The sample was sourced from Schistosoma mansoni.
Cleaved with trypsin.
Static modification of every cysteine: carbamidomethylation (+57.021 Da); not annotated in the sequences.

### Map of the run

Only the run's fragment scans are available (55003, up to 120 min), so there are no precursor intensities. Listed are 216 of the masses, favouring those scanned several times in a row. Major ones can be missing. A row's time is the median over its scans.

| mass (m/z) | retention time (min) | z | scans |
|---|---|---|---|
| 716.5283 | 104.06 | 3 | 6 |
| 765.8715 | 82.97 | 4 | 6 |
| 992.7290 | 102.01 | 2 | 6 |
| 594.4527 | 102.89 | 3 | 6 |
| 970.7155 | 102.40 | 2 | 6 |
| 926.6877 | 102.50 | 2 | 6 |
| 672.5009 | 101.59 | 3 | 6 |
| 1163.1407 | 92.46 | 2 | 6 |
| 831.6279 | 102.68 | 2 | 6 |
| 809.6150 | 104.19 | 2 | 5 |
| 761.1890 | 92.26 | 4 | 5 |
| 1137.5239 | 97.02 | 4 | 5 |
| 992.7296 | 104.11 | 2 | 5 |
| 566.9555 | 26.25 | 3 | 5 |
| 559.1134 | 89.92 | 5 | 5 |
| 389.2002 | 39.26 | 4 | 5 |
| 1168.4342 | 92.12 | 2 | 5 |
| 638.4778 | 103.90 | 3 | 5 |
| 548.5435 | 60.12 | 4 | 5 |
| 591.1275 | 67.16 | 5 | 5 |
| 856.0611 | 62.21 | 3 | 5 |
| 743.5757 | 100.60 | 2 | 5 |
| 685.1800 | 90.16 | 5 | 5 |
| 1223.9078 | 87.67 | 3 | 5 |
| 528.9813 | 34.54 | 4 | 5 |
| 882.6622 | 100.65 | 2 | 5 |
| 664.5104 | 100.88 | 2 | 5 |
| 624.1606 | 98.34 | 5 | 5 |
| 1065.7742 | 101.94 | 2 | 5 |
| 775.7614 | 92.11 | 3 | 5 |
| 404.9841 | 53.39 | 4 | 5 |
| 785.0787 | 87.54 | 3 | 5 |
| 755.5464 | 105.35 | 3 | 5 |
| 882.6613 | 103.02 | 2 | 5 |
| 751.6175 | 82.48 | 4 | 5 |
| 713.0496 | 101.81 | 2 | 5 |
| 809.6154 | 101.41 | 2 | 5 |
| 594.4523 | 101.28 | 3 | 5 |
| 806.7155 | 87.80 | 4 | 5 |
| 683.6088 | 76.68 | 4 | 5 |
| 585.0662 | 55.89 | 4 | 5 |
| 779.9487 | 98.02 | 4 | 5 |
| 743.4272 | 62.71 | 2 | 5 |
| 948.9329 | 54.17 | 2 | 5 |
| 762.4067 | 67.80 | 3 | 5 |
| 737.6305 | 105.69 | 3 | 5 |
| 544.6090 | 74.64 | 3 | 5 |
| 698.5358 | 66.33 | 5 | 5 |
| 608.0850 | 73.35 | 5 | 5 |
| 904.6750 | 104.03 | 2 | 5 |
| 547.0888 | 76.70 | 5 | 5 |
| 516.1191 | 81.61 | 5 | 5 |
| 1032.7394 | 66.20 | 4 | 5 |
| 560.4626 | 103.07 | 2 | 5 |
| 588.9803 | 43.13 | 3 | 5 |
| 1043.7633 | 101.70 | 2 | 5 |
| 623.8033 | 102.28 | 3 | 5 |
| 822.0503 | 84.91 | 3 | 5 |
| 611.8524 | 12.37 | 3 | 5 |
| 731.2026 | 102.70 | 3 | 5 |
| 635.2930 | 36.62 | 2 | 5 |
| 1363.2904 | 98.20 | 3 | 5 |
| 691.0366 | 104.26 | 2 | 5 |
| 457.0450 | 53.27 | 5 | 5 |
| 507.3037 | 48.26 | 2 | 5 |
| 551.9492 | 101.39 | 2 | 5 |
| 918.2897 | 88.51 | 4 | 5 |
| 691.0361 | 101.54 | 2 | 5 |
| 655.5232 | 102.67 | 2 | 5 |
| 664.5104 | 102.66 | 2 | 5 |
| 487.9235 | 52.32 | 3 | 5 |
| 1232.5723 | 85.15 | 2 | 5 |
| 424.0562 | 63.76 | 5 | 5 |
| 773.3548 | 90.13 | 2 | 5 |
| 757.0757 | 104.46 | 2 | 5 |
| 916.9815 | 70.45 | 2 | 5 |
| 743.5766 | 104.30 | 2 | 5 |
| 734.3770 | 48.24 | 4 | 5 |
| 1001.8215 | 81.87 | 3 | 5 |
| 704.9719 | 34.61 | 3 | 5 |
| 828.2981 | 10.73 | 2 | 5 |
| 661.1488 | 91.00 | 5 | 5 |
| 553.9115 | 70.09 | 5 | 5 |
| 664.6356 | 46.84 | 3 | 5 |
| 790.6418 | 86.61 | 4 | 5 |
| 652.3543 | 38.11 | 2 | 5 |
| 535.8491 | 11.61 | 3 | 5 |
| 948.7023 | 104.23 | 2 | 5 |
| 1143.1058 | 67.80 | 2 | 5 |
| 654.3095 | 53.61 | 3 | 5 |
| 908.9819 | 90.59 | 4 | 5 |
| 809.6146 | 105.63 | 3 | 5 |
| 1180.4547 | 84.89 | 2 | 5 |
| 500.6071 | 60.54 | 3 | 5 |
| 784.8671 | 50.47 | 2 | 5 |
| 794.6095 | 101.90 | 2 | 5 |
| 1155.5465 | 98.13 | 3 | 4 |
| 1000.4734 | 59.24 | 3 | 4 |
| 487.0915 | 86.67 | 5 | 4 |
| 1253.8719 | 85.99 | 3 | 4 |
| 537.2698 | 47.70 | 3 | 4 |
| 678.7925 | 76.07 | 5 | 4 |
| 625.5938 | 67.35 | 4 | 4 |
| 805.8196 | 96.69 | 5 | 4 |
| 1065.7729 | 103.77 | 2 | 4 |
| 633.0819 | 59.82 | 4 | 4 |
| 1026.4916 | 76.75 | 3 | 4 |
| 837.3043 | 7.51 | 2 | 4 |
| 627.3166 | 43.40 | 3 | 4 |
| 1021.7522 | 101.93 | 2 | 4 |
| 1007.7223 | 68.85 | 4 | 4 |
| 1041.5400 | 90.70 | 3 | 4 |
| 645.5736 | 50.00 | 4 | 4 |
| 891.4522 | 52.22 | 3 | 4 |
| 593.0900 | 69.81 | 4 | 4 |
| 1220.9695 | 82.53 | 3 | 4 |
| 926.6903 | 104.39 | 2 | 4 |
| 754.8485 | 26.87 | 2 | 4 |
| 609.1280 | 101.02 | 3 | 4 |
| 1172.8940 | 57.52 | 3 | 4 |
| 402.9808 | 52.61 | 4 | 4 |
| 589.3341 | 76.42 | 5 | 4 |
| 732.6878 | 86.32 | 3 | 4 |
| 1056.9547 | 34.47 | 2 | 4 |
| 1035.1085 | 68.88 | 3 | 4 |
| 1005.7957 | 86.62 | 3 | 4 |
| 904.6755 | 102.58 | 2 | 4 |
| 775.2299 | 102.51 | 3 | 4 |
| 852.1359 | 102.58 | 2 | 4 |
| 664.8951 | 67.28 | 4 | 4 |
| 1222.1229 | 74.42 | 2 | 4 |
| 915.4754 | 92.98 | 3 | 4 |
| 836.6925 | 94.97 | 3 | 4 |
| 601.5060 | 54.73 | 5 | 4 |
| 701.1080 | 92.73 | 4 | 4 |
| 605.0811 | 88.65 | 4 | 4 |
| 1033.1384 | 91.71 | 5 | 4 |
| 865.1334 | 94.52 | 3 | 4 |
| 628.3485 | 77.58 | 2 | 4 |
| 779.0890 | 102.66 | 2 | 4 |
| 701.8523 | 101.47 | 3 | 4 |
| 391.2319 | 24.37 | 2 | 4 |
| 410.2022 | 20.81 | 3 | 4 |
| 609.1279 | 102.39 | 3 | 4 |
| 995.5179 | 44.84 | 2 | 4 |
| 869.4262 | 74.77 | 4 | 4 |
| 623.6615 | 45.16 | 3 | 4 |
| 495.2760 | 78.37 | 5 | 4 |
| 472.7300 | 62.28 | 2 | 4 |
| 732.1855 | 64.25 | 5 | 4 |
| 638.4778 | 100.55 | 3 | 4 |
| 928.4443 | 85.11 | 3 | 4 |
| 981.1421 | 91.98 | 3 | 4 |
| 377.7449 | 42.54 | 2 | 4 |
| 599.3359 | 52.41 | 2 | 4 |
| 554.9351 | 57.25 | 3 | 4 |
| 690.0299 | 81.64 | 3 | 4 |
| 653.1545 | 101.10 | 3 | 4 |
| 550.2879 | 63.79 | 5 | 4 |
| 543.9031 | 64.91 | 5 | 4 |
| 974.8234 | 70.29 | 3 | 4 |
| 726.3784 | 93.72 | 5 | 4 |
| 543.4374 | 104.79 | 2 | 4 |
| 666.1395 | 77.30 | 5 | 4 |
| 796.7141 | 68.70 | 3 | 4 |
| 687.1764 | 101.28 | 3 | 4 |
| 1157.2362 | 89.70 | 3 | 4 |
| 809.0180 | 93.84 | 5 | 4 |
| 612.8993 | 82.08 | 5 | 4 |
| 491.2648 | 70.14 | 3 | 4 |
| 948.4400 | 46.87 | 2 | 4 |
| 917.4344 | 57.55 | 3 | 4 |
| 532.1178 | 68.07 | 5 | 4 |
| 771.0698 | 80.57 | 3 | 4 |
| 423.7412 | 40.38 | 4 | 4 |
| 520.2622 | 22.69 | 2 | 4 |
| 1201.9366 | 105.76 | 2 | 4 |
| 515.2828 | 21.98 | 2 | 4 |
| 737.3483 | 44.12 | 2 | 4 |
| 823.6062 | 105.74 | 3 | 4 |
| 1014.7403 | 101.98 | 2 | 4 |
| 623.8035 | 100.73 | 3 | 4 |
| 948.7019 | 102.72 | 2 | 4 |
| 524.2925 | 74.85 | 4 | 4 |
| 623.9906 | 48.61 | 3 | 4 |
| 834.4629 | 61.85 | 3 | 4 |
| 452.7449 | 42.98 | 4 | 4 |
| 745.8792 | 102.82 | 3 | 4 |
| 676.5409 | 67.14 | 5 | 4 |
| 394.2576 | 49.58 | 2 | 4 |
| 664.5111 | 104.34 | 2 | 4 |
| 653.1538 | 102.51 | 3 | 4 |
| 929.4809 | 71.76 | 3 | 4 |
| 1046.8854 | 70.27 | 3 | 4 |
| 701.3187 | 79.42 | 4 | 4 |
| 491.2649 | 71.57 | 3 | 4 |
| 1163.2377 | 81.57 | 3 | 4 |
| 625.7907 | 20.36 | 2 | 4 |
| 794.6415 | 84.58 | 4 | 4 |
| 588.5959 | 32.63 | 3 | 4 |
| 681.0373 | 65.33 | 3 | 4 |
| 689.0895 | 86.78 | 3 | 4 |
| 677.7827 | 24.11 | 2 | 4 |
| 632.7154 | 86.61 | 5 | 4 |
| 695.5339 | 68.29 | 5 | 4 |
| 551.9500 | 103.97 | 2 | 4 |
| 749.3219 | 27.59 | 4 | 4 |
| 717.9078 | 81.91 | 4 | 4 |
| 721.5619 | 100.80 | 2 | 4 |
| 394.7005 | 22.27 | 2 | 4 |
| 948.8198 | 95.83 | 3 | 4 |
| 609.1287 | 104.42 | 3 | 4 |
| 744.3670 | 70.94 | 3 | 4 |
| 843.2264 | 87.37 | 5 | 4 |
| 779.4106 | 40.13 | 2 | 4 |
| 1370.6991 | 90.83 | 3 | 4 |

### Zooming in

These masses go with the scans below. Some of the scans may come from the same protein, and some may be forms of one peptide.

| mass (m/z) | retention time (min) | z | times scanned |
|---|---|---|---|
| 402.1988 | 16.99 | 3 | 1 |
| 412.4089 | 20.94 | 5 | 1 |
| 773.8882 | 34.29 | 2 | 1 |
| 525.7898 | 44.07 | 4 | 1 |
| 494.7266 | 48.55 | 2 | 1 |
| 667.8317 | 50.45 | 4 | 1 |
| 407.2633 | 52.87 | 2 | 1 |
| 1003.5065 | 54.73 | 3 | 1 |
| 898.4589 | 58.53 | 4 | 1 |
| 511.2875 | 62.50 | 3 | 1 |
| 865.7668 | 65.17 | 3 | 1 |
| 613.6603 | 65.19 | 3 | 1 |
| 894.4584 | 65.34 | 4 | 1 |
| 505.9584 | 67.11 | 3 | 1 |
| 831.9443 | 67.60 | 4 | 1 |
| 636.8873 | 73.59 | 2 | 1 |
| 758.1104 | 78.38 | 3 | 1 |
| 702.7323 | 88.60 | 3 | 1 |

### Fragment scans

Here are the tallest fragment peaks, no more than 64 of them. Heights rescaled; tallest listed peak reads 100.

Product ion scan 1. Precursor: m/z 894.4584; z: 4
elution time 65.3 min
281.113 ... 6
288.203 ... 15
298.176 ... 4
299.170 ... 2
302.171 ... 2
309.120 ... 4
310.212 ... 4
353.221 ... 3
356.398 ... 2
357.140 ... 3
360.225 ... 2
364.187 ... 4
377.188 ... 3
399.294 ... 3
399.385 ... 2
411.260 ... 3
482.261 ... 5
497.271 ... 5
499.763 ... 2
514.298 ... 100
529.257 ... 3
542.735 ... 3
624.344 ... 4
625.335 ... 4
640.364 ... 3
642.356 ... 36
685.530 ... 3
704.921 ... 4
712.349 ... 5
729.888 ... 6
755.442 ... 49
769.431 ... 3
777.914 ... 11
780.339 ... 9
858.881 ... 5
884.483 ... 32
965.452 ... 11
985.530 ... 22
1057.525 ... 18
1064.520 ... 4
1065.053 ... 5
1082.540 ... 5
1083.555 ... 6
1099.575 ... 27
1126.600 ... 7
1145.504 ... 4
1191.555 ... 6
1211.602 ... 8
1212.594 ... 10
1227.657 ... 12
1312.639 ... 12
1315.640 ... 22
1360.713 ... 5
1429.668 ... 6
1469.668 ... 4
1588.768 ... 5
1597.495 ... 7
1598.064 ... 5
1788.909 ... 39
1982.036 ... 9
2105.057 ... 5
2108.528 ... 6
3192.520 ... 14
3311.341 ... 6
Matched peaks:
ion	m/z
y2	288.20
y4	514.30
y5	642.36
y6	755.44
y7	884.48
y8	985.53
y9	1099.58
y11	1315.64
b10	1126.60
b11	1227.66
b19	1982.04
b20++	1065.05
y4-NH3	497.27
y5-H2O	624.34
y5-NH3	625.34
y9-NH3	1082.54
y10-NH3	1211.60
y12-NH3	1429.67
int(VTP)	298.18
int(PVL)	310.21
int(TPVL)	411.26
Peptide matches:
#1 GLKNEELDKVTPVLTDSAAFMSENTEIQPEIR | 90%

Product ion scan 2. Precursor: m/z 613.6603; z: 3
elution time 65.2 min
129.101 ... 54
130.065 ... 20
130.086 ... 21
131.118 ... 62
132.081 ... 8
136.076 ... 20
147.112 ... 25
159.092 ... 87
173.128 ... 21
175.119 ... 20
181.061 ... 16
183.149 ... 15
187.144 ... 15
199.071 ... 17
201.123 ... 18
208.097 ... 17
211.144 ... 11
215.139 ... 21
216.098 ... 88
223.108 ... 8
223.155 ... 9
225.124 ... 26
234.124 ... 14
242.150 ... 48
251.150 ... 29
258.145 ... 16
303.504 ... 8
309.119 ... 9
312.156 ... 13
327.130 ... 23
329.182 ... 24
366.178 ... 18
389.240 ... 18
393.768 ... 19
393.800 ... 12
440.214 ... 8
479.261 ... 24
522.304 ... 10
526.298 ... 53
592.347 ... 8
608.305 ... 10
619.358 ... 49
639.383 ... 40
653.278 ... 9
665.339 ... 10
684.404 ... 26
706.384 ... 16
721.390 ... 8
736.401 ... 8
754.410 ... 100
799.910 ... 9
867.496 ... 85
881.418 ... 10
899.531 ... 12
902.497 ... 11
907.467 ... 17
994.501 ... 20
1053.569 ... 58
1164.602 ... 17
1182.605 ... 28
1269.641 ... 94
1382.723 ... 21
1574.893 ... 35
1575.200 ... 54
Matched peaks:
ion	m/z
y1	147.11
y3	389.24
y4	526.30
y5	639.38
y6	754.41
y7	867.50
y8	1053.57
y9	1182.61
y10	1269.64
y11	1382.72
b2	242.15
b3	329.18
y1-H2O	129.10
y1-NH3	130.09
y2-H2O	258.15
y6-H2O	736.40
y9-H2O	1164.60
b2-NH3	225.12
b3-NH3	312.16
b4-NH3	440.21
int(LS-CO)	173.13
int(LS)	201.12
int(QS)	216.10
int(LH-CO)	223.16
int(LH)	251.15
int(DLH)	366.18
int(LDLH)	479.26
imm W	159.09
Peptide matches:
#1 LQSQLSEWLDLHLEK | 99%

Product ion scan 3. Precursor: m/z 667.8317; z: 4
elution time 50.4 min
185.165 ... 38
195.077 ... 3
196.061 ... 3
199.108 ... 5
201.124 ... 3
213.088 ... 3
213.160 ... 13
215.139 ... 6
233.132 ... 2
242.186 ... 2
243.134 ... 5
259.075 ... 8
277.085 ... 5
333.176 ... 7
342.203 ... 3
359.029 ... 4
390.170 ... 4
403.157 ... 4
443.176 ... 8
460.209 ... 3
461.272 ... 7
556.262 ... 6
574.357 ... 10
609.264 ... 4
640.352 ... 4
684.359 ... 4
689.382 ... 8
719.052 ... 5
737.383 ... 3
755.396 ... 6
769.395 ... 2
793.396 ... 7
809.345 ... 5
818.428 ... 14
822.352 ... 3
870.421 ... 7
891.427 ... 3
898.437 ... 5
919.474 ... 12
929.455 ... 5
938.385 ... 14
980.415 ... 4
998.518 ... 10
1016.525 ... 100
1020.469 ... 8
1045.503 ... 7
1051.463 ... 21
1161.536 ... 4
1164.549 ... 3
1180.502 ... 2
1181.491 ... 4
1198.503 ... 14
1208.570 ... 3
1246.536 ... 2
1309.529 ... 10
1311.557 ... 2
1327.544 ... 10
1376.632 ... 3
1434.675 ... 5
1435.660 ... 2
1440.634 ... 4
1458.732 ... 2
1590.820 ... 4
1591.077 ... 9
Matched peaks:
ion	m/z
y3	333.18
y4	461.27
y5	574.36
y6	689.38
y7	818.43
y8	919.47
y9	1016.53
y13	1458.73
b2	213.16
b3	342.20
y9-H2O	998.52
a2	185.17
int(PT)	199.11
int(LE-CO)	215.14
int(LK)	242.19
int(LE)	243.13
int(EM(ox)-H2O)	259.08
int(EM(ox))	277.09
int(LEM(ox))	390.17
int(PTED)	443.18
int(PTEDL)	556.26
int(PTEDLK)	684.36
Peptide matches:
#1 VLEM(ox)IDNEHLAEEIPTEDLKADK | 90%

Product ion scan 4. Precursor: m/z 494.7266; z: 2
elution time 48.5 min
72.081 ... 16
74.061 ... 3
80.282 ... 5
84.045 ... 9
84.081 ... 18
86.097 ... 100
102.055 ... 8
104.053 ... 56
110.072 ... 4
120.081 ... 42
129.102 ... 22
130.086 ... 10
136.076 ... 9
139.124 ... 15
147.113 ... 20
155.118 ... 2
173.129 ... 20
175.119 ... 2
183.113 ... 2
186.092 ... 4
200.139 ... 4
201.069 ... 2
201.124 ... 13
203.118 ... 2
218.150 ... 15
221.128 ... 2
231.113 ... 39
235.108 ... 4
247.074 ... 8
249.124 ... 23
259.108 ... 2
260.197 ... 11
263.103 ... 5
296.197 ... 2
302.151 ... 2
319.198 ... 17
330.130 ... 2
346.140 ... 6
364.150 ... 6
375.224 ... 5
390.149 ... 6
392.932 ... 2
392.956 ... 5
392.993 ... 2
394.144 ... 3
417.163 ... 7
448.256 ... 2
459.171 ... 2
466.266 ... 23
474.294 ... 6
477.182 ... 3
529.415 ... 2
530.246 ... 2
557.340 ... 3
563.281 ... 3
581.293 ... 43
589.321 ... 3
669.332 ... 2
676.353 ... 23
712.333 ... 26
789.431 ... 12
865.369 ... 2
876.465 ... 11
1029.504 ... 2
Matched peaks:
ion	m/z
y1	147.11
y2	218.15
y3	319.20
y4	466.27
y5	581.29
y6	712.33
y1-H2O	129.10
y1-NH3	130.09
y2-H2O	200.14
y2-NH3	201.12
y4-H2O	448.26
y5-H2O	563.28
b2-H2O	259.11
b3-H2O	390.15
a1	102.06
a2	249.12
int(DF-CO)	235.11
int(MD)	247.07
int(DF)	263.10
int(DFT-H2O)	346.14
int(DFT)	364.15
int(FMD)	394.14
imm T	74.06
imm E-H2O	84.05
imm K-NH3	84.08
imm M	104.05
imm F	120.08
Peptide matches:
#1 EFMDFTAK | 99%
Probably co-isolated: LSISDVDLK [z=2] - y2 260.20, y3 375.22, y4 474.29, y5 589.32, y6 676.35, y7 789.43, y8 876.47

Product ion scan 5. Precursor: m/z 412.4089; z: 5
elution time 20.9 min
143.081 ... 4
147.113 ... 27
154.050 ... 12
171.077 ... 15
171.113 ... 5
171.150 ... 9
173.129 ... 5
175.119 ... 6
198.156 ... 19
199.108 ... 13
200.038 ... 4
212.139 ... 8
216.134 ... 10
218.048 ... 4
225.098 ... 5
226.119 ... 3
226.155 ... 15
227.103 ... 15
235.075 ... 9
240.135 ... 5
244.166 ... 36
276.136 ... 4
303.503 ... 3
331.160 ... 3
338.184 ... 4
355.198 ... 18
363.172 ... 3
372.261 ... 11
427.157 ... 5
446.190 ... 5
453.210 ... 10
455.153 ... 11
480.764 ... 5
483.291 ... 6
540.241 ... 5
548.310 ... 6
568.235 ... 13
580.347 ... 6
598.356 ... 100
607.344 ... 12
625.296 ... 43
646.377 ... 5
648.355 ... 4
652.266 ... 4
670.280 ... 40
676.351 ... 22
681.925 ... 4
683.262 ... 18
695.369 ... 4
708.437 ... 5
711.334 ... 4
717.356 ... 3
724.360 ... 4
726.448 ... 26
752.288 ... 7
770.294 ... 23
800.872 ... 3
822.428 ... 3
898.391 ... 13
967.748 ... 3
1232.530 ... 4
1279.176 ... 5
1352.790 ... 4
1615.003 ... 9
Matched peaks:
ion	m/z
y1	147.11
y2	244.17
y3	372.26
y5	598.36
y6	726.45
y8++	480.76
b2	216.13
b3	331.16
b4	446.19
b6	670.28
b8	898.39
y2-H2O	226.16
y4-H2O	483.29
y5-H2O	580.35
y6-H2O	708.44
b2-NH3	199.11
b6-H2O	652.27
int(SH)	225.10
int(PE)	227.10
int(SM(ox))	235.08
int(M(ox)K)	276.14
int(SHI)	338.18
int(KPE)	355.20
int(SM(ox)K)	363.17
int(DSHI)	453.21
int(DDSH)	455.15
Peptide matches:
#1 SKDDSHIDSLSM(ox)KPEKPK | 99%

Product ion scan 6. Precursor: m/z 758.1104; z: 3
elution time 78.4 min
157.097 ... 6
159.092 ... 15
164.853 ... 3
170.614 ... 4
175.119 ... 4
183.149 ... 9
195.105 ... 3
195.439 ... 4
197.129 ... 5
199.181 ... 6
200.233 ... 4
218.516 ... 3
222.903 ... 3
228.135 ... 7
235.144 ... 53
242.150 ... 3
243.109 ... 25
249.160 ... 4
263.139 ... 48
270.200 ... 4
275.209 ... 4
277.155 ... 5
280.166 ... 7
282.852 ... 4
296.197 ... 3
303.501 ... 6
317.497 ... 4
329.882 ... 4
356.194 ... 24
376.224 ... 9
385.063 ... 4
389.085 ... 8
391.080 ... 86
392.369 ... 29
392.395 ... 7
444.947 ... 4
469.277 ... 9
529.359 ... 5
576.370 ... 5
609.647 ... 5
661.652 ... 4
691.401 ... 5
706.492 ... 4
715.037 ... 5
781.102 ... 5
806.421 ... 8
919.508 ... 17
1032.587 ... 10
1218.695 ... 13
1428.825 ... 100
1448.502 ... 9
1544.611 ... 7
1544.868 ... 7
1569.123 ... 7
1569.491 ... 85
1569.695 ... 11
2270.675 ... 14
Matched peaks:
ion	m/z
y2	275.21
y5	576.37
y6	691.40
y7	806.42
y8	919.51
y9	1032.59
y11	1218.70
y13	1428.83
b2	263.14
b3	376.22
a2	235.14
int(LNQ)	356.19
int(LLNQ)	469.28
Peptide matches:
#1 VYLLNQLPISVLLDDTSIKK | 99%

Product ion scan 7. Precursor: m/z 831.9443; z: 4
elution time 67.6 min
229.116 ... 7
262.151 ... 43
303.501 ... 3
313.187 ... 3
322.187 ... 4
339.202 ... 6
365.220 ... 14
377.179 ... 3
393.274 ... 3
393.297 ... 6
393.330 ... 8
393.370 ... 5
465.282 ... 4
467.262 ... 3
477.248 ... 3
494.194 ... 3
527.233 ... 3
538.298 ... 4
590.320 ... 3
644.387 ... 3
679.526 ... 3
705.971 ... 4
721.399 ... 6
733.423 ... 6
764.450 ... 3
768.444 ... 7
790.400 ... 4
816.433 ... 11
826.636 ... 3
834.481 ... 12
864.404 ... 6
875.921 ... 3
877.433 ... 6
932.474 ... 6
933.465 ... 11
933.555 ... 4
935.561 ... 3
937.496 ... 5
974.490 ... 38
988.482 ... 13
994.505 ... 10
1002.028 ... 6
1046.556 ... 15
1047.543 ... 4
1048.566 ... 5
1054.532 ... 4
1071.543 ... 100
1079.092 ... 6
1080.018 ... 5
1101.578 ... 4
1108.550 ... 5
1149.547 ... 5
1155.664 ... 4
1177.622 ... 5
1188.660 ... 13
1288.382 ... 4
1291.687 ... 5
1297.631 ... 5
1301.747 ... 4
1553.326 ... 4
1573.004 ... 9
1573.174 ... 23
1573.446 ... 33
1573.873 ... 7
Matched peaks:
ion	m/z
y8	790.40
y9	877.43
y10	974.49
y11	1071.54
y30+++	1047.54
b3	322.19
b7	721.40
b8	834.48
b9	933.56
b10	1048.57
b11	1177.62
b12	1291.69
y11-NH3	1054.53
int(QAL)	313.19
int(PLQ)	339.20
int(PLQQ)	467.26
int(PLQQA)	538.30
Peptide matches:
#1 ALHVTQALVDQ(deam)NPLQQAIAQLPPSASSEAVAR | 65%
#2 ALHVTQALVDQN(deam)PLQQAIAQLPPSASSEAVAR | 10%
#3 something else | 25%
Too few site-determining ions to place the modification firmly.

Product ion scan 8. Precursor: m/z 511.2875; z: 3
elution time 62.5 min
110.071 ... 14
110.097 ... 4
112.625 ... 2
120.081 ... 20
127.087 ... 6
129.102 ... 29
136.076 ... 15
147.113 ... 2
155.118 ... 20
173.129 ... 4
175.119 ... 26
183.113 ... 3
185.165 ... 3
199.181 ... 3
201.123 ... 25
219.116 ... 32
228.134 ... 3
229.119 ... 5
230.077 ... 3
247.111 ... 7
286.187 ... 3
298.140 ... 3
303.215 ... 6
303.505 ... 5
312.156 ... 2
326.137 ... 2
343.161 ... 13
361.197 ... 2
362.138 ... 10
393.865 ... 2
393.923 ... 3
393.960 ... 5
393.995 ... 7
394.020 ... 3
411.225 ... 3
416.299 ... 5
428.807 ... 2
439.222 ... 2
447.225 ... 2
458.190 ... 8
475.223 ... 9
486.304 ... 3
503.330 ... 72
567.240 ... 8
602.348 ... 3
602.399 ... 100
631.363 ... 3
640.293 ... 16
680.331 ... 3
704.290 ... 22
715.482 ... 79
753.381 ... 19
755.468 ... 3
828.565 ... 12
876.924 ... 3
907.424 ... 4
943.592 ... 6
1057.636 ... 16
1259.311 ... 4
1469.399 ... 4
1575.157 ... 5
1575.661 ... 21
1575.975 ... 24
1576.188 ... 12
Matched peaks:
ion	m/z
y1	175.12
y2	303.22
y3	416.30
y4	503.33
y5	602.40
y6	715.48
y7	828.57
y8	943.59
y9	1057.64
b2	247.11
b3	362.14
b4	475.22
b6	704.29
y2-NH3	286.19
y4-NH3	486.30
b2-CH4SO	183.11
b3-CH4SO	298.14
b4-CH4SO	411.23
b6-CH4SO	640.29
b7-CH4SO	753.38
a2	219.12
a4	447.23
int(SL-CO)	173.13
int(SL)	201.12
int(IN)	228.13
int(DI)	229.12
int(ND)	230.08
int(DIN)	343.16
int(DIND)	458.19
Peptide matches:
#1 M(ox)VDINDLLVSLKR | 99%

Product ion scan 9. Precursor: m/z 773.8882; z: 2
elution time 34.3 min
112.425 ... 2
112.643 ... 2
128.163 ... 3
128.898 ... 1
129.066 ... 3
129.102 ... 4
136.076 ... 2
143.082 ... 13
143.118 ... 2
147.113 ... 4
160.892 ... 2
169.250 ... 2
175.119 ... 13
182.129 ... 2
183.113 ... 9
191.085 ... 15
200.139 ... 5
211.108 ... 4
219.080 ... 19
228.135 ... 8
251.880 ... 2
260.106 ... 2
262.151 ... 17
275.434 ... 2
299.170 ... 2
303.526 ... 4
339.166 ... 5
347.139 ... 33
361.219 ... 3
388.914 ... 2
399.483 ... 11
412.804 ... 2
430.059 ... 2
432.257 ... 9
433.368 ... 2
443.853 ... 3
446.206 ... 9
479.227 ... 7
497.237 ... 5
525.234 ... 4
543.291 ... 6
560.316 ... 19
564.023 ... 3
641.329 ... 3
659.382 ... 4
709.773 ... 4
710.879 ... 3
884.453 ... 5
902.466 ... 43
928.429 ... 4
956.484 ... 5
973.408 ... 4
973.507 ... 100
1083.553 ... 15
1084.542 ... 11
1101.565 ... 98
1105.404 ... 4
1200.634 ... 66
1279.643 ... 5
Matched peaks:
ion	m/z
y1	175.12
y2	262.15
y3	361.22
y4	432.26
y5	560.32
y6	659.38
y8	902.47
y9	973.51
y10	1101.57
y11	1200.63
b2	219.08
b3	347.14
b4	446.21
y5-NH3	543.29
y8-H2O	884.45
y9-NH3	956.48
y10-H2O	1083.55
y10-NH3	1084.54
a2	191.09
int(QV-CO)	200.14
int(QV)	228.14
int(MQ)	260.11
int(VQA)	299.17
Peptide matches:
#1 SMQVQAENVQAVSR | 99%

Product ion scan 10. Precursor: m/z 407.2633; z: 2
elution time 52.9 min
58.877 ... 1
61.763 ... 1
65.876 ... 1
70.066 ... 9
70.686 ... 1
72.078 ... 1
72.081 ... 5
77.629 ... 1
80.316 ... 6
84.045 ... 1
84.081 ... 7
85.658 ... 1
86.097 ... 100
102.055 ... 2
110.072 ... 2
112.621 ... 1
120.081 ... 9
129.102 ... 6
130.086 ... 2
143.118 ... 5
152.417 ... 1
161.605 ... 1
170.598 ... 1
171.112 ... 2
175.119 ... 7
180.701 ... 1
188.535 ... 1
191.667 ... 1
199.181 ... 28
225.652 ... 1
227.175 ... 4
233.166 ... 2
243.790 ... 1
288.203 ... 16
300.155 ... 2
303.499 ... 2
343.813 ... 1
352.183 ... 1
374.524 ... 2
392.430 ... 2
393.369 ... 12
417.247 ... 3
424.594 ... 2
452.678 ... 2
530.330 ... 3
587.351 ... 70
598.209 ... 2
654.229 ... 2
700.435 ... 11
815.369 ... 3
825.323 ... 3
Matched peaks:
ion	m/z
y1	175.12
y2	288.20
y3	417.25
y4	530.33
y5	587.35
y6	700.44
b2	227.18
a2	199.18
int(LG-CO)	143.12
int(LG)	171.11
int(GLE)	300.16
imm E-H2O	84.05
imm L/I	86.10
imm E	102.06
Peptide matches:
#1 LLGLEIR | 99%

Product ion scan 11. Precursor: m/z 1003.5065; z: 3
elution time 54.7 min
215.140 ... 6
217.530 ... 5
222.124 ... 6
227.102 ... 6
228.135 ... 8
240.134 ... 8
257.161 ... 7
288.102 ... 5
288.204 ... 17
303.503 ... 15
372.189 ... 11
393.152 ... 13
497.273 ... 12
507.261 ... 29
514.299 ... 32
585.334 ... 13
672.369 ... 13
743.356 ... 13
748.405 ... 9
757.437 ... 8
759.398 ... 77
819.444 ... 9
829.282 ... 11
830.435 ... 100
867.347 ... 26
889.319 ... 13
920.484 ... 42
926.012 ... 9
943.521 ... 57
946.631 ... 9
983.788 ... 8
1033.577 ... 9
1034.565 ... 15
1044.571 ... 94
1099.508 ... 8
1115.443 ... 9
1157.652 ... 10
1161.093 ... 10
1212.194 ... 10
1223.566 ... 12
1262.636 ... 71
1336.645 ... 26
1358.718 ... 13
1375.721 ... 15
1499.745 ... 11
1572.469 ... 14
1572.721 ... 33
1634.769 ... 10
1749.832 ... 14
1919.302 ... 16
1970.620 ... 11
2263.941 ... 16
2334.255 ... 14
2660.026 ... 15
Matched peaks:
ion	m/z
y2	288.20
y4	514.30
y5	585.33
y6	672.37
y7	759.40
y8	830.44
y9	943.52
y10	1044.57
y11	1157.65
y13	1358.72
b12	1223.57
b13	1336.65
y4-NH3	497.27
int(LT)	215.14
int(PE)	227.10
int(LN)	228.14
Peptide matches:
#1 ISADSHPNSSLNLNAESNLTLASSAPELR | 90%

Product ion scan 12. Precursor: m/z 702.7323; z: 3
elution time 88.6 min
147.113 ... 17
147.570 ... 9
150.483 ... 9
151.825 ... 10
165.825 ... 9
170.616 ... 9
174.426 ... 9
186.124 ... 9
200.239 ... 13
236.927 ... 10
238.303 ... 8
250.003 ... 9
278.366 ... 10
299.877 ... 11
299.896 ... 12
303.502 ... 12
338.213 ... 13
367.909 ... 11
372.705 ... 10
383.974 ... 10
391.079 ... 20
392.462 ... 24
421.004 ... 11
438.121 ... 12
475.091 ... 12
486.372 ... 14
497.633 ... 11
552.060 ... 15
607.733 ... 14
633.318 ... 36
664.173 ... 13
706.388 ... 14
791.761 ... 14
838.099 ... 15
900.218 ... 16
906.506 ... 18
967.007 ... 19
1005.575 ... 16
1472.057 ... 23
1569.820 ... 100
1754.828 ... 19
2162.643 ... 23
Matched peaks:
ion	m/z
y1	147.11
y6	633.32
b6	706.39
b8	906.51
b9	1005.58
Peptide matches:
#1 IELNHVLSVIELLGSENVK | 90%

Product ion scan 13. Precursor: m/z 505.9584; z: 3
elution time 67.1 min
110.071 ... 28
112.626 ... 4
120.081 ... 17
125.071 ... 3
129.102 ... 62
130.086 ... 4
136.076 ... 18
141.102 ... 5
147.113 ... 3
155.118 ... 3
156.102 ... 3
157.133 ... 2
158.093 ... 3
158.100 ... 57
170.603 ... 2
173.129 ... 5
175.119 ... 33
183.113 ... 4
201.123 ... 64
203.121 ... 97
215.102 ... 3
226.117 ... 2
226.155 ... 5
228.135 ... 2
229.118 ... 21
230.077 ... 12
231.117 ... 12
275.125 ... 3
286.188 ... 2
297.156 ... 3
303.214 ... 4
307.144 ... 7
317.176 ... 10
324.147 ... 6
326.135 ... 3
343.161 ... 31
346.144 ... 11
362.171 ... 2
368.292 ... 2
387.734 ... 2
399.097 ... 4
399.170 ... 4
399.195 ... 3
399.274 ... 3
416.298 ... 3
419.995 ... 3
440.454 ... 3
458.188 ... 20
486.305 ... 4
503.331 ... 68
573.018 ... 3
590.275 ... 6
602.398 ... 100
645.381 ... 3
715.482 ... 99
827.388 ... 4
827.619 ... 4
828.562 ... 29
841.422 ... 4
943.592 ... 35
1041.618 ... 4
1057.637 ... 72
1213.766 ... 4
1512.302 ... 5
Against scan 8, this peptide measures about 15.99 Da lighter. The peaks in common include scan 8's y2, y3, y4, y5, y6, y7, y8 and y9. Moved by the same mass: that scan's b2 to 231.12, b3 to 346.14.
Matched peaks:
ion	m/z
y1	175.12
y2	303.21
y3	416.30
y4	503.33
y5	602.40
y6	715.48
y7	828.56
y8	943.59
y9	1057.64
b2	231.12
b3	346.14
y1-NH3	158.09
y2-NH3	286.19
y3-NH3	399.27
y4-NH3	486.31
a2	203.12
int(SL-CO)	173.13
int(SL-H2O)	183.11
int(SL)	201.12
int(VD)	215.10
int(IN)	228.14
int(DI)	229.12
int(ND)	230.08
int(DIN)	343.16
int(DIND)	458.19
Peptide matches:
#1 MVDINDLLVSLKR | 99%

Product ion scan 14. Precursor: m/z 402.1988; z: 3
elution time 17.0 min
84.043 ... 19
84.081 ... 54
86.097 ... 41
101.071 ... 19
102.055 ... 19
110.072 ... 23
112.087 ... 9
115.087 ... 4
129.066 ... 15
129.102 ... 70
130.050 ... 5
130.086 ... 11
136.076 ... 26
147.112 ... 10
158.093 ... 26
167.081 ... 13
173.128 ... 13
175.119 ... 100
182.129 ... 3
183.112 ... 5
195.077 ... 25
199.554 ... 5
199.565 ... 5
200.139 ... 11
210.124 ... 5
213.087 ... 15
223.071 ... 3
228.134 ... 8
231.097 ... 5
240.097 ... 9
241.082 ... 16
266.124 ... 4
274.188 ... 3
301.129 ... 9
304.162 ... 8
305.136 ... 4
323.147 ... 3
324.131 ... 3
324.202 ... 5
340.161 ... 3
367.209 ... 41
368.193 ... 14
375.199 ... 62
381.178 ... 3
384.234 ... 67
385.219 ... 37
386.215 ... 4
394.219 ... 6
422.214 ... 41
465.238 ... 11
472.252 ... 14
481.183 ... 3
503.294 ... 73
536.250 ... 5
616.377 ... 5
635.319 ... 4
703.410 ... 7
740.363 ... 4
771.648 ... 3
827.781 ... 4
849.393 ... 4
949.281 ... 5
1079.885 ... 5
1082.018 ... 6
Matched peaks:
ion	m/z
y1	175.12
y2	304.16
y3	375.20
y4	503.29
y5	616.38
y6	703.41
y1-NH3	158.09
y8-NH3++	465.24
b2-H2O	241.08
a1	102.06
a2	231.10
imm E-H2O	84.04
imm K-NH3	84.08
imm L/I	86.10
imm Q	101.07
imm R-NH3	112.09
Peptide matches:
#1 EEQDSIKAER | 99%

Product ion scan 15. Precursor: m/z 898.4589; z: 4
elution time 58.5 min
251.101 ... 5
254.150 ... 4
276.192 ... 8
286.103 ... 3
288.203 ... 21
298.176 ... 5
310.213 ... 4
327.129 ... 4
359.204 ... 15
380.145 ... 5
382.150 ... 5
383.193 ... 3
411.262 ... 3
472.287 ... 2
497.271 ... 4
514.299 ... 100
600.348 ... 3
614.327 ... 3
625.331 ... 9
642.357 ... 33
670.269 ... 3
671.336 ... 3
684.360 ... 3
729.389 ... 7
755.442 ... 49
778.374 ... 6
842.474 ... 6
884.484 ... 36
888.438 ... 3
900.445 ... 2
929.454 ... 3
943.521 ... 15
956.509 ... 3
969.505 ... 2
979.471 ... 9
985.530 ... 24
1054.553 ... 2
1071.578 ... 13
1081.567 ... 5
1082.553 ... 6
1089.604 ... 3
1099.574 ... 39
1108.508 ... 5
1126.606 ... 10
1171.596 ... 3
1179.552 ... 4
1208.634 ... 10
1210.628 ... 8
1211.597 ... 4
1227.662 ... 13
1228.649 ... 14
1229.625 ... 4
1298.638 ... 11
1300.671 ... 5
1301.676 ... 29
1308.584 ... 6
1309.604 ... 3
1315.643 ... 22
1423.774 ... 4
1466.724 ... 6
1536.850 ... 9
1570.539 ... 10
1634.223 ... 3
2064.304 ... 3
Relative to scan 1, the neutral mass is about 16.00 Da heavier. Shared peaks include scan 1's y2, y4, y5, y6, y7, y8, y9 and y11.
Matched peaks:
ion	m/z
y2	288.20
y4	514.30
y5	642.36
y6	755.44
y7	884.48
y8	985.53
y9	1099.57
y11	1315.64
b6	671.34
b10	1126.61
b11	1227.66
b11++	614.33
b13	1423.77
b14	1536.85
y4-NH3	497.27
y5-NH3	625.33
y9-H2O	1081.57
y9-NH3	1082.55
y10-NH3	1211.60
b11-NH3	1210.63
b27-NH3++	1466.72
int(VTP)	298.18
int(PVL)	310.21
int(TPVL)	411.26
Peptide matches:
#1 GLKNEELDKVTPVLTDSAAFM(ox)SENTEIQPEIR | 90%

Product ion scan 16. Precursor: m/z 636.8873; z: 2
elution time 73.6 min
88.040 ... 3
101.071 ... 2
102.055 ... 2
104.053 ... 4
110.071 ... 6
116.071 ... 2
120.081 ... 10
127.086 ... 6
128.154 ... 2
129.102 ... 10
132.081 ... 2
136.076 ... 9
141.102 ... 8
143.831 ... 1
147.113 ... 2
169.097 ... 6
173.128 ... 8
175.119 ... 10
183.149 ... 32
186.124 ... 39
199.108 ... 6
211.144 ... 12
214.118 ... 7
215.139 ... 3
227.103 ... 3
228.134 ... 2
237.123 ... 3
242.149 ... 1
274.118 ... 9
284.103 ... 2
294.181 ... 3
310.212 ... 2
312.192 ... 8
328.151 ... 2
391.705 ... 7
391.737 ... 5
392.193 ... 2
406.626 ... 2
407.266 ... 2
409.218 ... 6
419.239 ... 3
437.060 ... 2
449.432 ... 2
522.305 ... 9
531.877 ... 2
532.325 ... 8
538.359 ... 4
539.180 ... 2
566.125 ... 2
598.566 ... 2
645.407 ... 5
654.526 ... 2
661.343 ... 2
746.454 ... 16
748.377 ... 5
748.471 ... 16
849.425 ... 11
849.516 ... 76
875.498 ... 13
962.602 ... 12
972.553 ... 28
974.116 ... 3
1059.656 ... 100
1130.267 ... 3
Matched peaks:
ion	m/z
y1	175.12
y3	409.22
y4	522.31
y6	748.47
y7	849.52
y8	962.60
y9	1059.66
b2	214.12
y3-NH3	392.19
a2	186.12
int(PI-CO)	183.15
int(PI)	211.14
int(IT)	215.14
int(PIT-H2O)	294.18
int(VPI)	310.21
int(PIT)	312.19
int(PITLL)	538.36
imm F	120.08
Peptide matches:
#1 NVPITLLLFSR | 99%
Probably co-isolated: DWPETILFPR [z=2] - y3 419.24, y4 532.33, y5 645.41, y6 746.45, y7 875.50, y8 972.55

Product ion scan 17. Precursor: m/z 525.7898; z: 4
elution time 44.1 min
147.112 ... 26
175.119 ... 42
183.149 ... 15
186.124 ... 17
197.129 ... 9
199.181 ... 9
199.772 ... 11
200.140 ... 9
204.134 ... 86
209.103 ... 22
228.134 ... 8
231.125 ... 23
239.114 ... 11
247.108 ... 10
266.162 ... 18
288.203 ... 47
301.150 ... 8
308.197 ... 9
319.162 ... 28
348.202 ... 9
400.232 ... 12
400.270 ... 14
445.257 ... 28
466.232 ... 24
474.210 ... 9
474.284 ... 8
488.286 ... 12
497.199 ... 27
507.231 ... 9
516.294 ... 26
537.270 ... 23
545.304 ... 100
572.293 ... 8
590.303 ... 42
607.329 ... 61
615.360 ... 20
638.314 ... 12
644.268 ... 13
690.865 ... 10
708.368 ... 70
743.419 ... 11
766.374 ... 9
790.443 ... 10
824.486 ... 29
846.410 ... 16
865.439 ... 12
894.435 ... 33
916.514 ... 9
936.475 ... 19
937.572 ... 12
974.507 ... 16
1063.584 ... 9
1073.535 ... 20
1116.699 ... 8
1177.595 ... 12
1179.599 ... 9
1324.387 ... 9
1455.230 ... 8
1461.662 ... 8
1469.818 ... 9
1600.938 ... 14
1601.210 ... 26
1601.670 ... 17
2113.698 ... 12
Matched peaks:
ion	m/z
y1	147.11
y2	204.13
y3	319.16
y4	466.23
y5	537.27
y6	638.31
y7	766.37
y8	865.44
y9	936.48
y10	1073.54
y13++	690.87
b2	266.16
b5	607.33
b13+++	488.29
y2-H2O	186.12
y3-H2O	301.15
b3-NH3	348.20
b5-NH3	590.30
b7-H2O++	400.23
int(IPP)	308.20
int(PPIH)	445.26
int(PPIHA)	516.29
int(PPIHAV)	615.36
Peptide matches:
#1 KHVQNIPPIHAVQTAFDGK | 99%

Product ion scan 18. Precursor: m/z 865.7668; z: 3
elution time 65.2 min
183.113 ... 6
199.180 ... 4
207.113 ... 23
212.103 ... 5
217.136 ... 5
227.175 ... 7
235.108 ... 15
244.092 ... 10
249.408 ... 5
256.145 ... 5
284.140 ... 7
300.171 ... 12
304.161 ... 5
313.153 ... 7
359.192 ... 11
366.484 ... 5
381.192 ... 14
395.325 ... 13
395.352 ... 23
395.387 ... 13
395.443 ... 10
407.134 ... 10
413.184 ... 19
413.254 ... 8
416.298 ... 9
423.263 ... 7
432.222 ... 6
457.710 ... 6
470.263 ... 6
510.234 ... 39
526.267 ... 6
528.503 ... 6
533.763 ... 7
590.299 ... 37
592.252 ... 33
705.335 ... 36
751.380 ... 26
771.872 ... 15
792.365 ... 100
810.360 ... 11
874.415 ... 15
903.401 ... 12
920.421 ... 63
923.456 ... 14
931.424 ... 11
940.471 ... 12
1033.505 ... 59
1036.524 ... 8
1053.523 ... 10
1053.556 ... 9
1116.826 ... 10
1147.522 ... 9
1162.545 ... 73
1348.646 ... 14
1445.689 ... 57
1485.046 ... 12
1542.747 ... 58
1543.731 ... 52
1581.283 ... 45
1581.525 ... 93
Matched peaks:
ion	m/z
y2	304.16
y3	432.22
y4	592.25
y5	705.34
y6	792.37
y7	920.42
y8	1033.51
y9	1162.55
y10	1348.65
y11	1445.69
y12	1542.75
y12++	771.87
b2	227.18
b9	940.47
b10	1053.56
y7-NH3	903.40
b9-NH3	923.46
b10-NH3	1036.52
a2	199.18
int(NE)	244.09
int(PW-CO)	256.15
int(PW)	284.14
int(PPW)	381.19
int(PWE)	413.18
int(PPWE)	510.23
int(PWEL)	526.27
int(PPWELQ)	751.38
Peptide matches:
#1 LIANEGVDQIPPWELQSLCQER | 99%

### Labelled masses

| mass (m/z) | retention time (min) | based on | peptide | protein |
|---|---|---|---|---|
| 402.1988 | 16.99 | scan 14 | EEQDSIKAER | Mitochondrial proton/calcium exchanger protein (A0A5K4F3M2) |
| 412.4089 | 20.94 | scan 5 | SKDDSHIDSLSM(ox)KPEKPK | Mitochondrial proton/calcium exchanger protein (A0A5K4F3M2) |
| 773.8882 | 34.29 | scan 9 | SMQVQAENVQAVSR | Zinc finger protein, putative (G4LXY5) |
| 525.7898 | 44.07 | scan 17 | KHVQNIPPIHAVQTAFDGK | Mitochondrial proton/calcium exchanger protein (A0A5K4F3M2) |
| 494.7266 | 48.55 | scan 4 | EFMDFTAK | Putative snare protein ykt6 (G4VBI3) |
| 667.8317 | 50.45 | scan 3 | VLEM(ox)IDNEHLAEEIPTEDLKADK | Mitochondrial proton/calcium exchanger protein (A0A5K4F3M2) |
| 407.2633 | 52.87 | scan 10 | LLGLEIR | Mitochondrial proton/calcium exchanger protein (A0A5K4F3M2) |
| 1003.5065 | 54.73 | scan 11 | ISADSHPNSSLNLNAESNLTLASSAPELR | Zinc finger protein, putative (G4LXY5) |
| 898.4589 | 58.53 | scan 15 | GLKNEELDKVTPVLTDSAAFM(ox)SENTEIQPEIR | Mitochondrial proton/calcium exchanger protein (A0A5K4F3M2) |
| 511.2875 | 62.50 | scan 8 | M(ox)VDINDLLVSLKR | Mitochondrial proton/calcium exchanger protein (A0A5K4F3M2) |
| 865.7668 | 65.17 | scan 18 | LIANEGVDQIPPWELQSLCQER | Mitochondrial proton/calcium exchanger protein (A0A5K4F3M2) |
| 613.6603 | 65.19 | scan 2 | LQSQLSEWLDLHLEK | Mitochondrial proton/calcium exchanger protein (A0A5K4F3M2) |
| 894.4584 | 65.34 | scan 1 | GLKNEELDKVTPVLTDSAAFMSENTEIQPEIR | Mitochondrial proton/calcium exchanger protein (A0A5K4F3M2) |
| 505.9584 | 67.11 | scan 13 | MVDINDLLVSLKR | Mitochondrial proton/calcium exchanger protein (A0A5K4F3M2) |
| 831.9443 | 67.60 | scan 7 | ALHVTQALVDQ(deam)NPLQQAIAQLPPSASSEAVAR (uncertain) | Mitochondrial proton/calcium exchanger protein (A0A5K4F3M2), if the peptide is right |
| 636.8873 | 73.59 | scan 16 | NVPITLLLFSR | Mitochondrial proton/calcium exchanger protein (A0A5K4F3M2) |
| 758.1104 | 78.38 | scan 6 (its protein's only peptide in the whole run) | VYLLNQLPISVLLDDTSIKK | RING-type domain-containing protein (A0A5K4FF70) (rests on one peptide) |
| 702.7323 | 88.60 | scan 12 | IELNHVLSVIELLGSENVK | Mitochondrial proton/calcium exchanger protein (A0A5K4F3M2) |

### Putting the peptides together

- Scans 1, 2, 3, 5, 8, 10, 12, 13, 14, 15, 16, 17 and 18: 11 peptides of Mitochondrial proton/calcium exchanger protein (A0A5K4F3M2). These scans cover residues 146-152, 338-359, 371-396, 449-458, 489-557, 689-701, 726-744 and 753-775 of its 790 residues. Scan 7 may belong here too.
- Scans 9 and 11: 2 peptides of Zinc finger protein, putative (G4LXY5). These scans cover residues 36-49 and 89-117 of its 220 residues.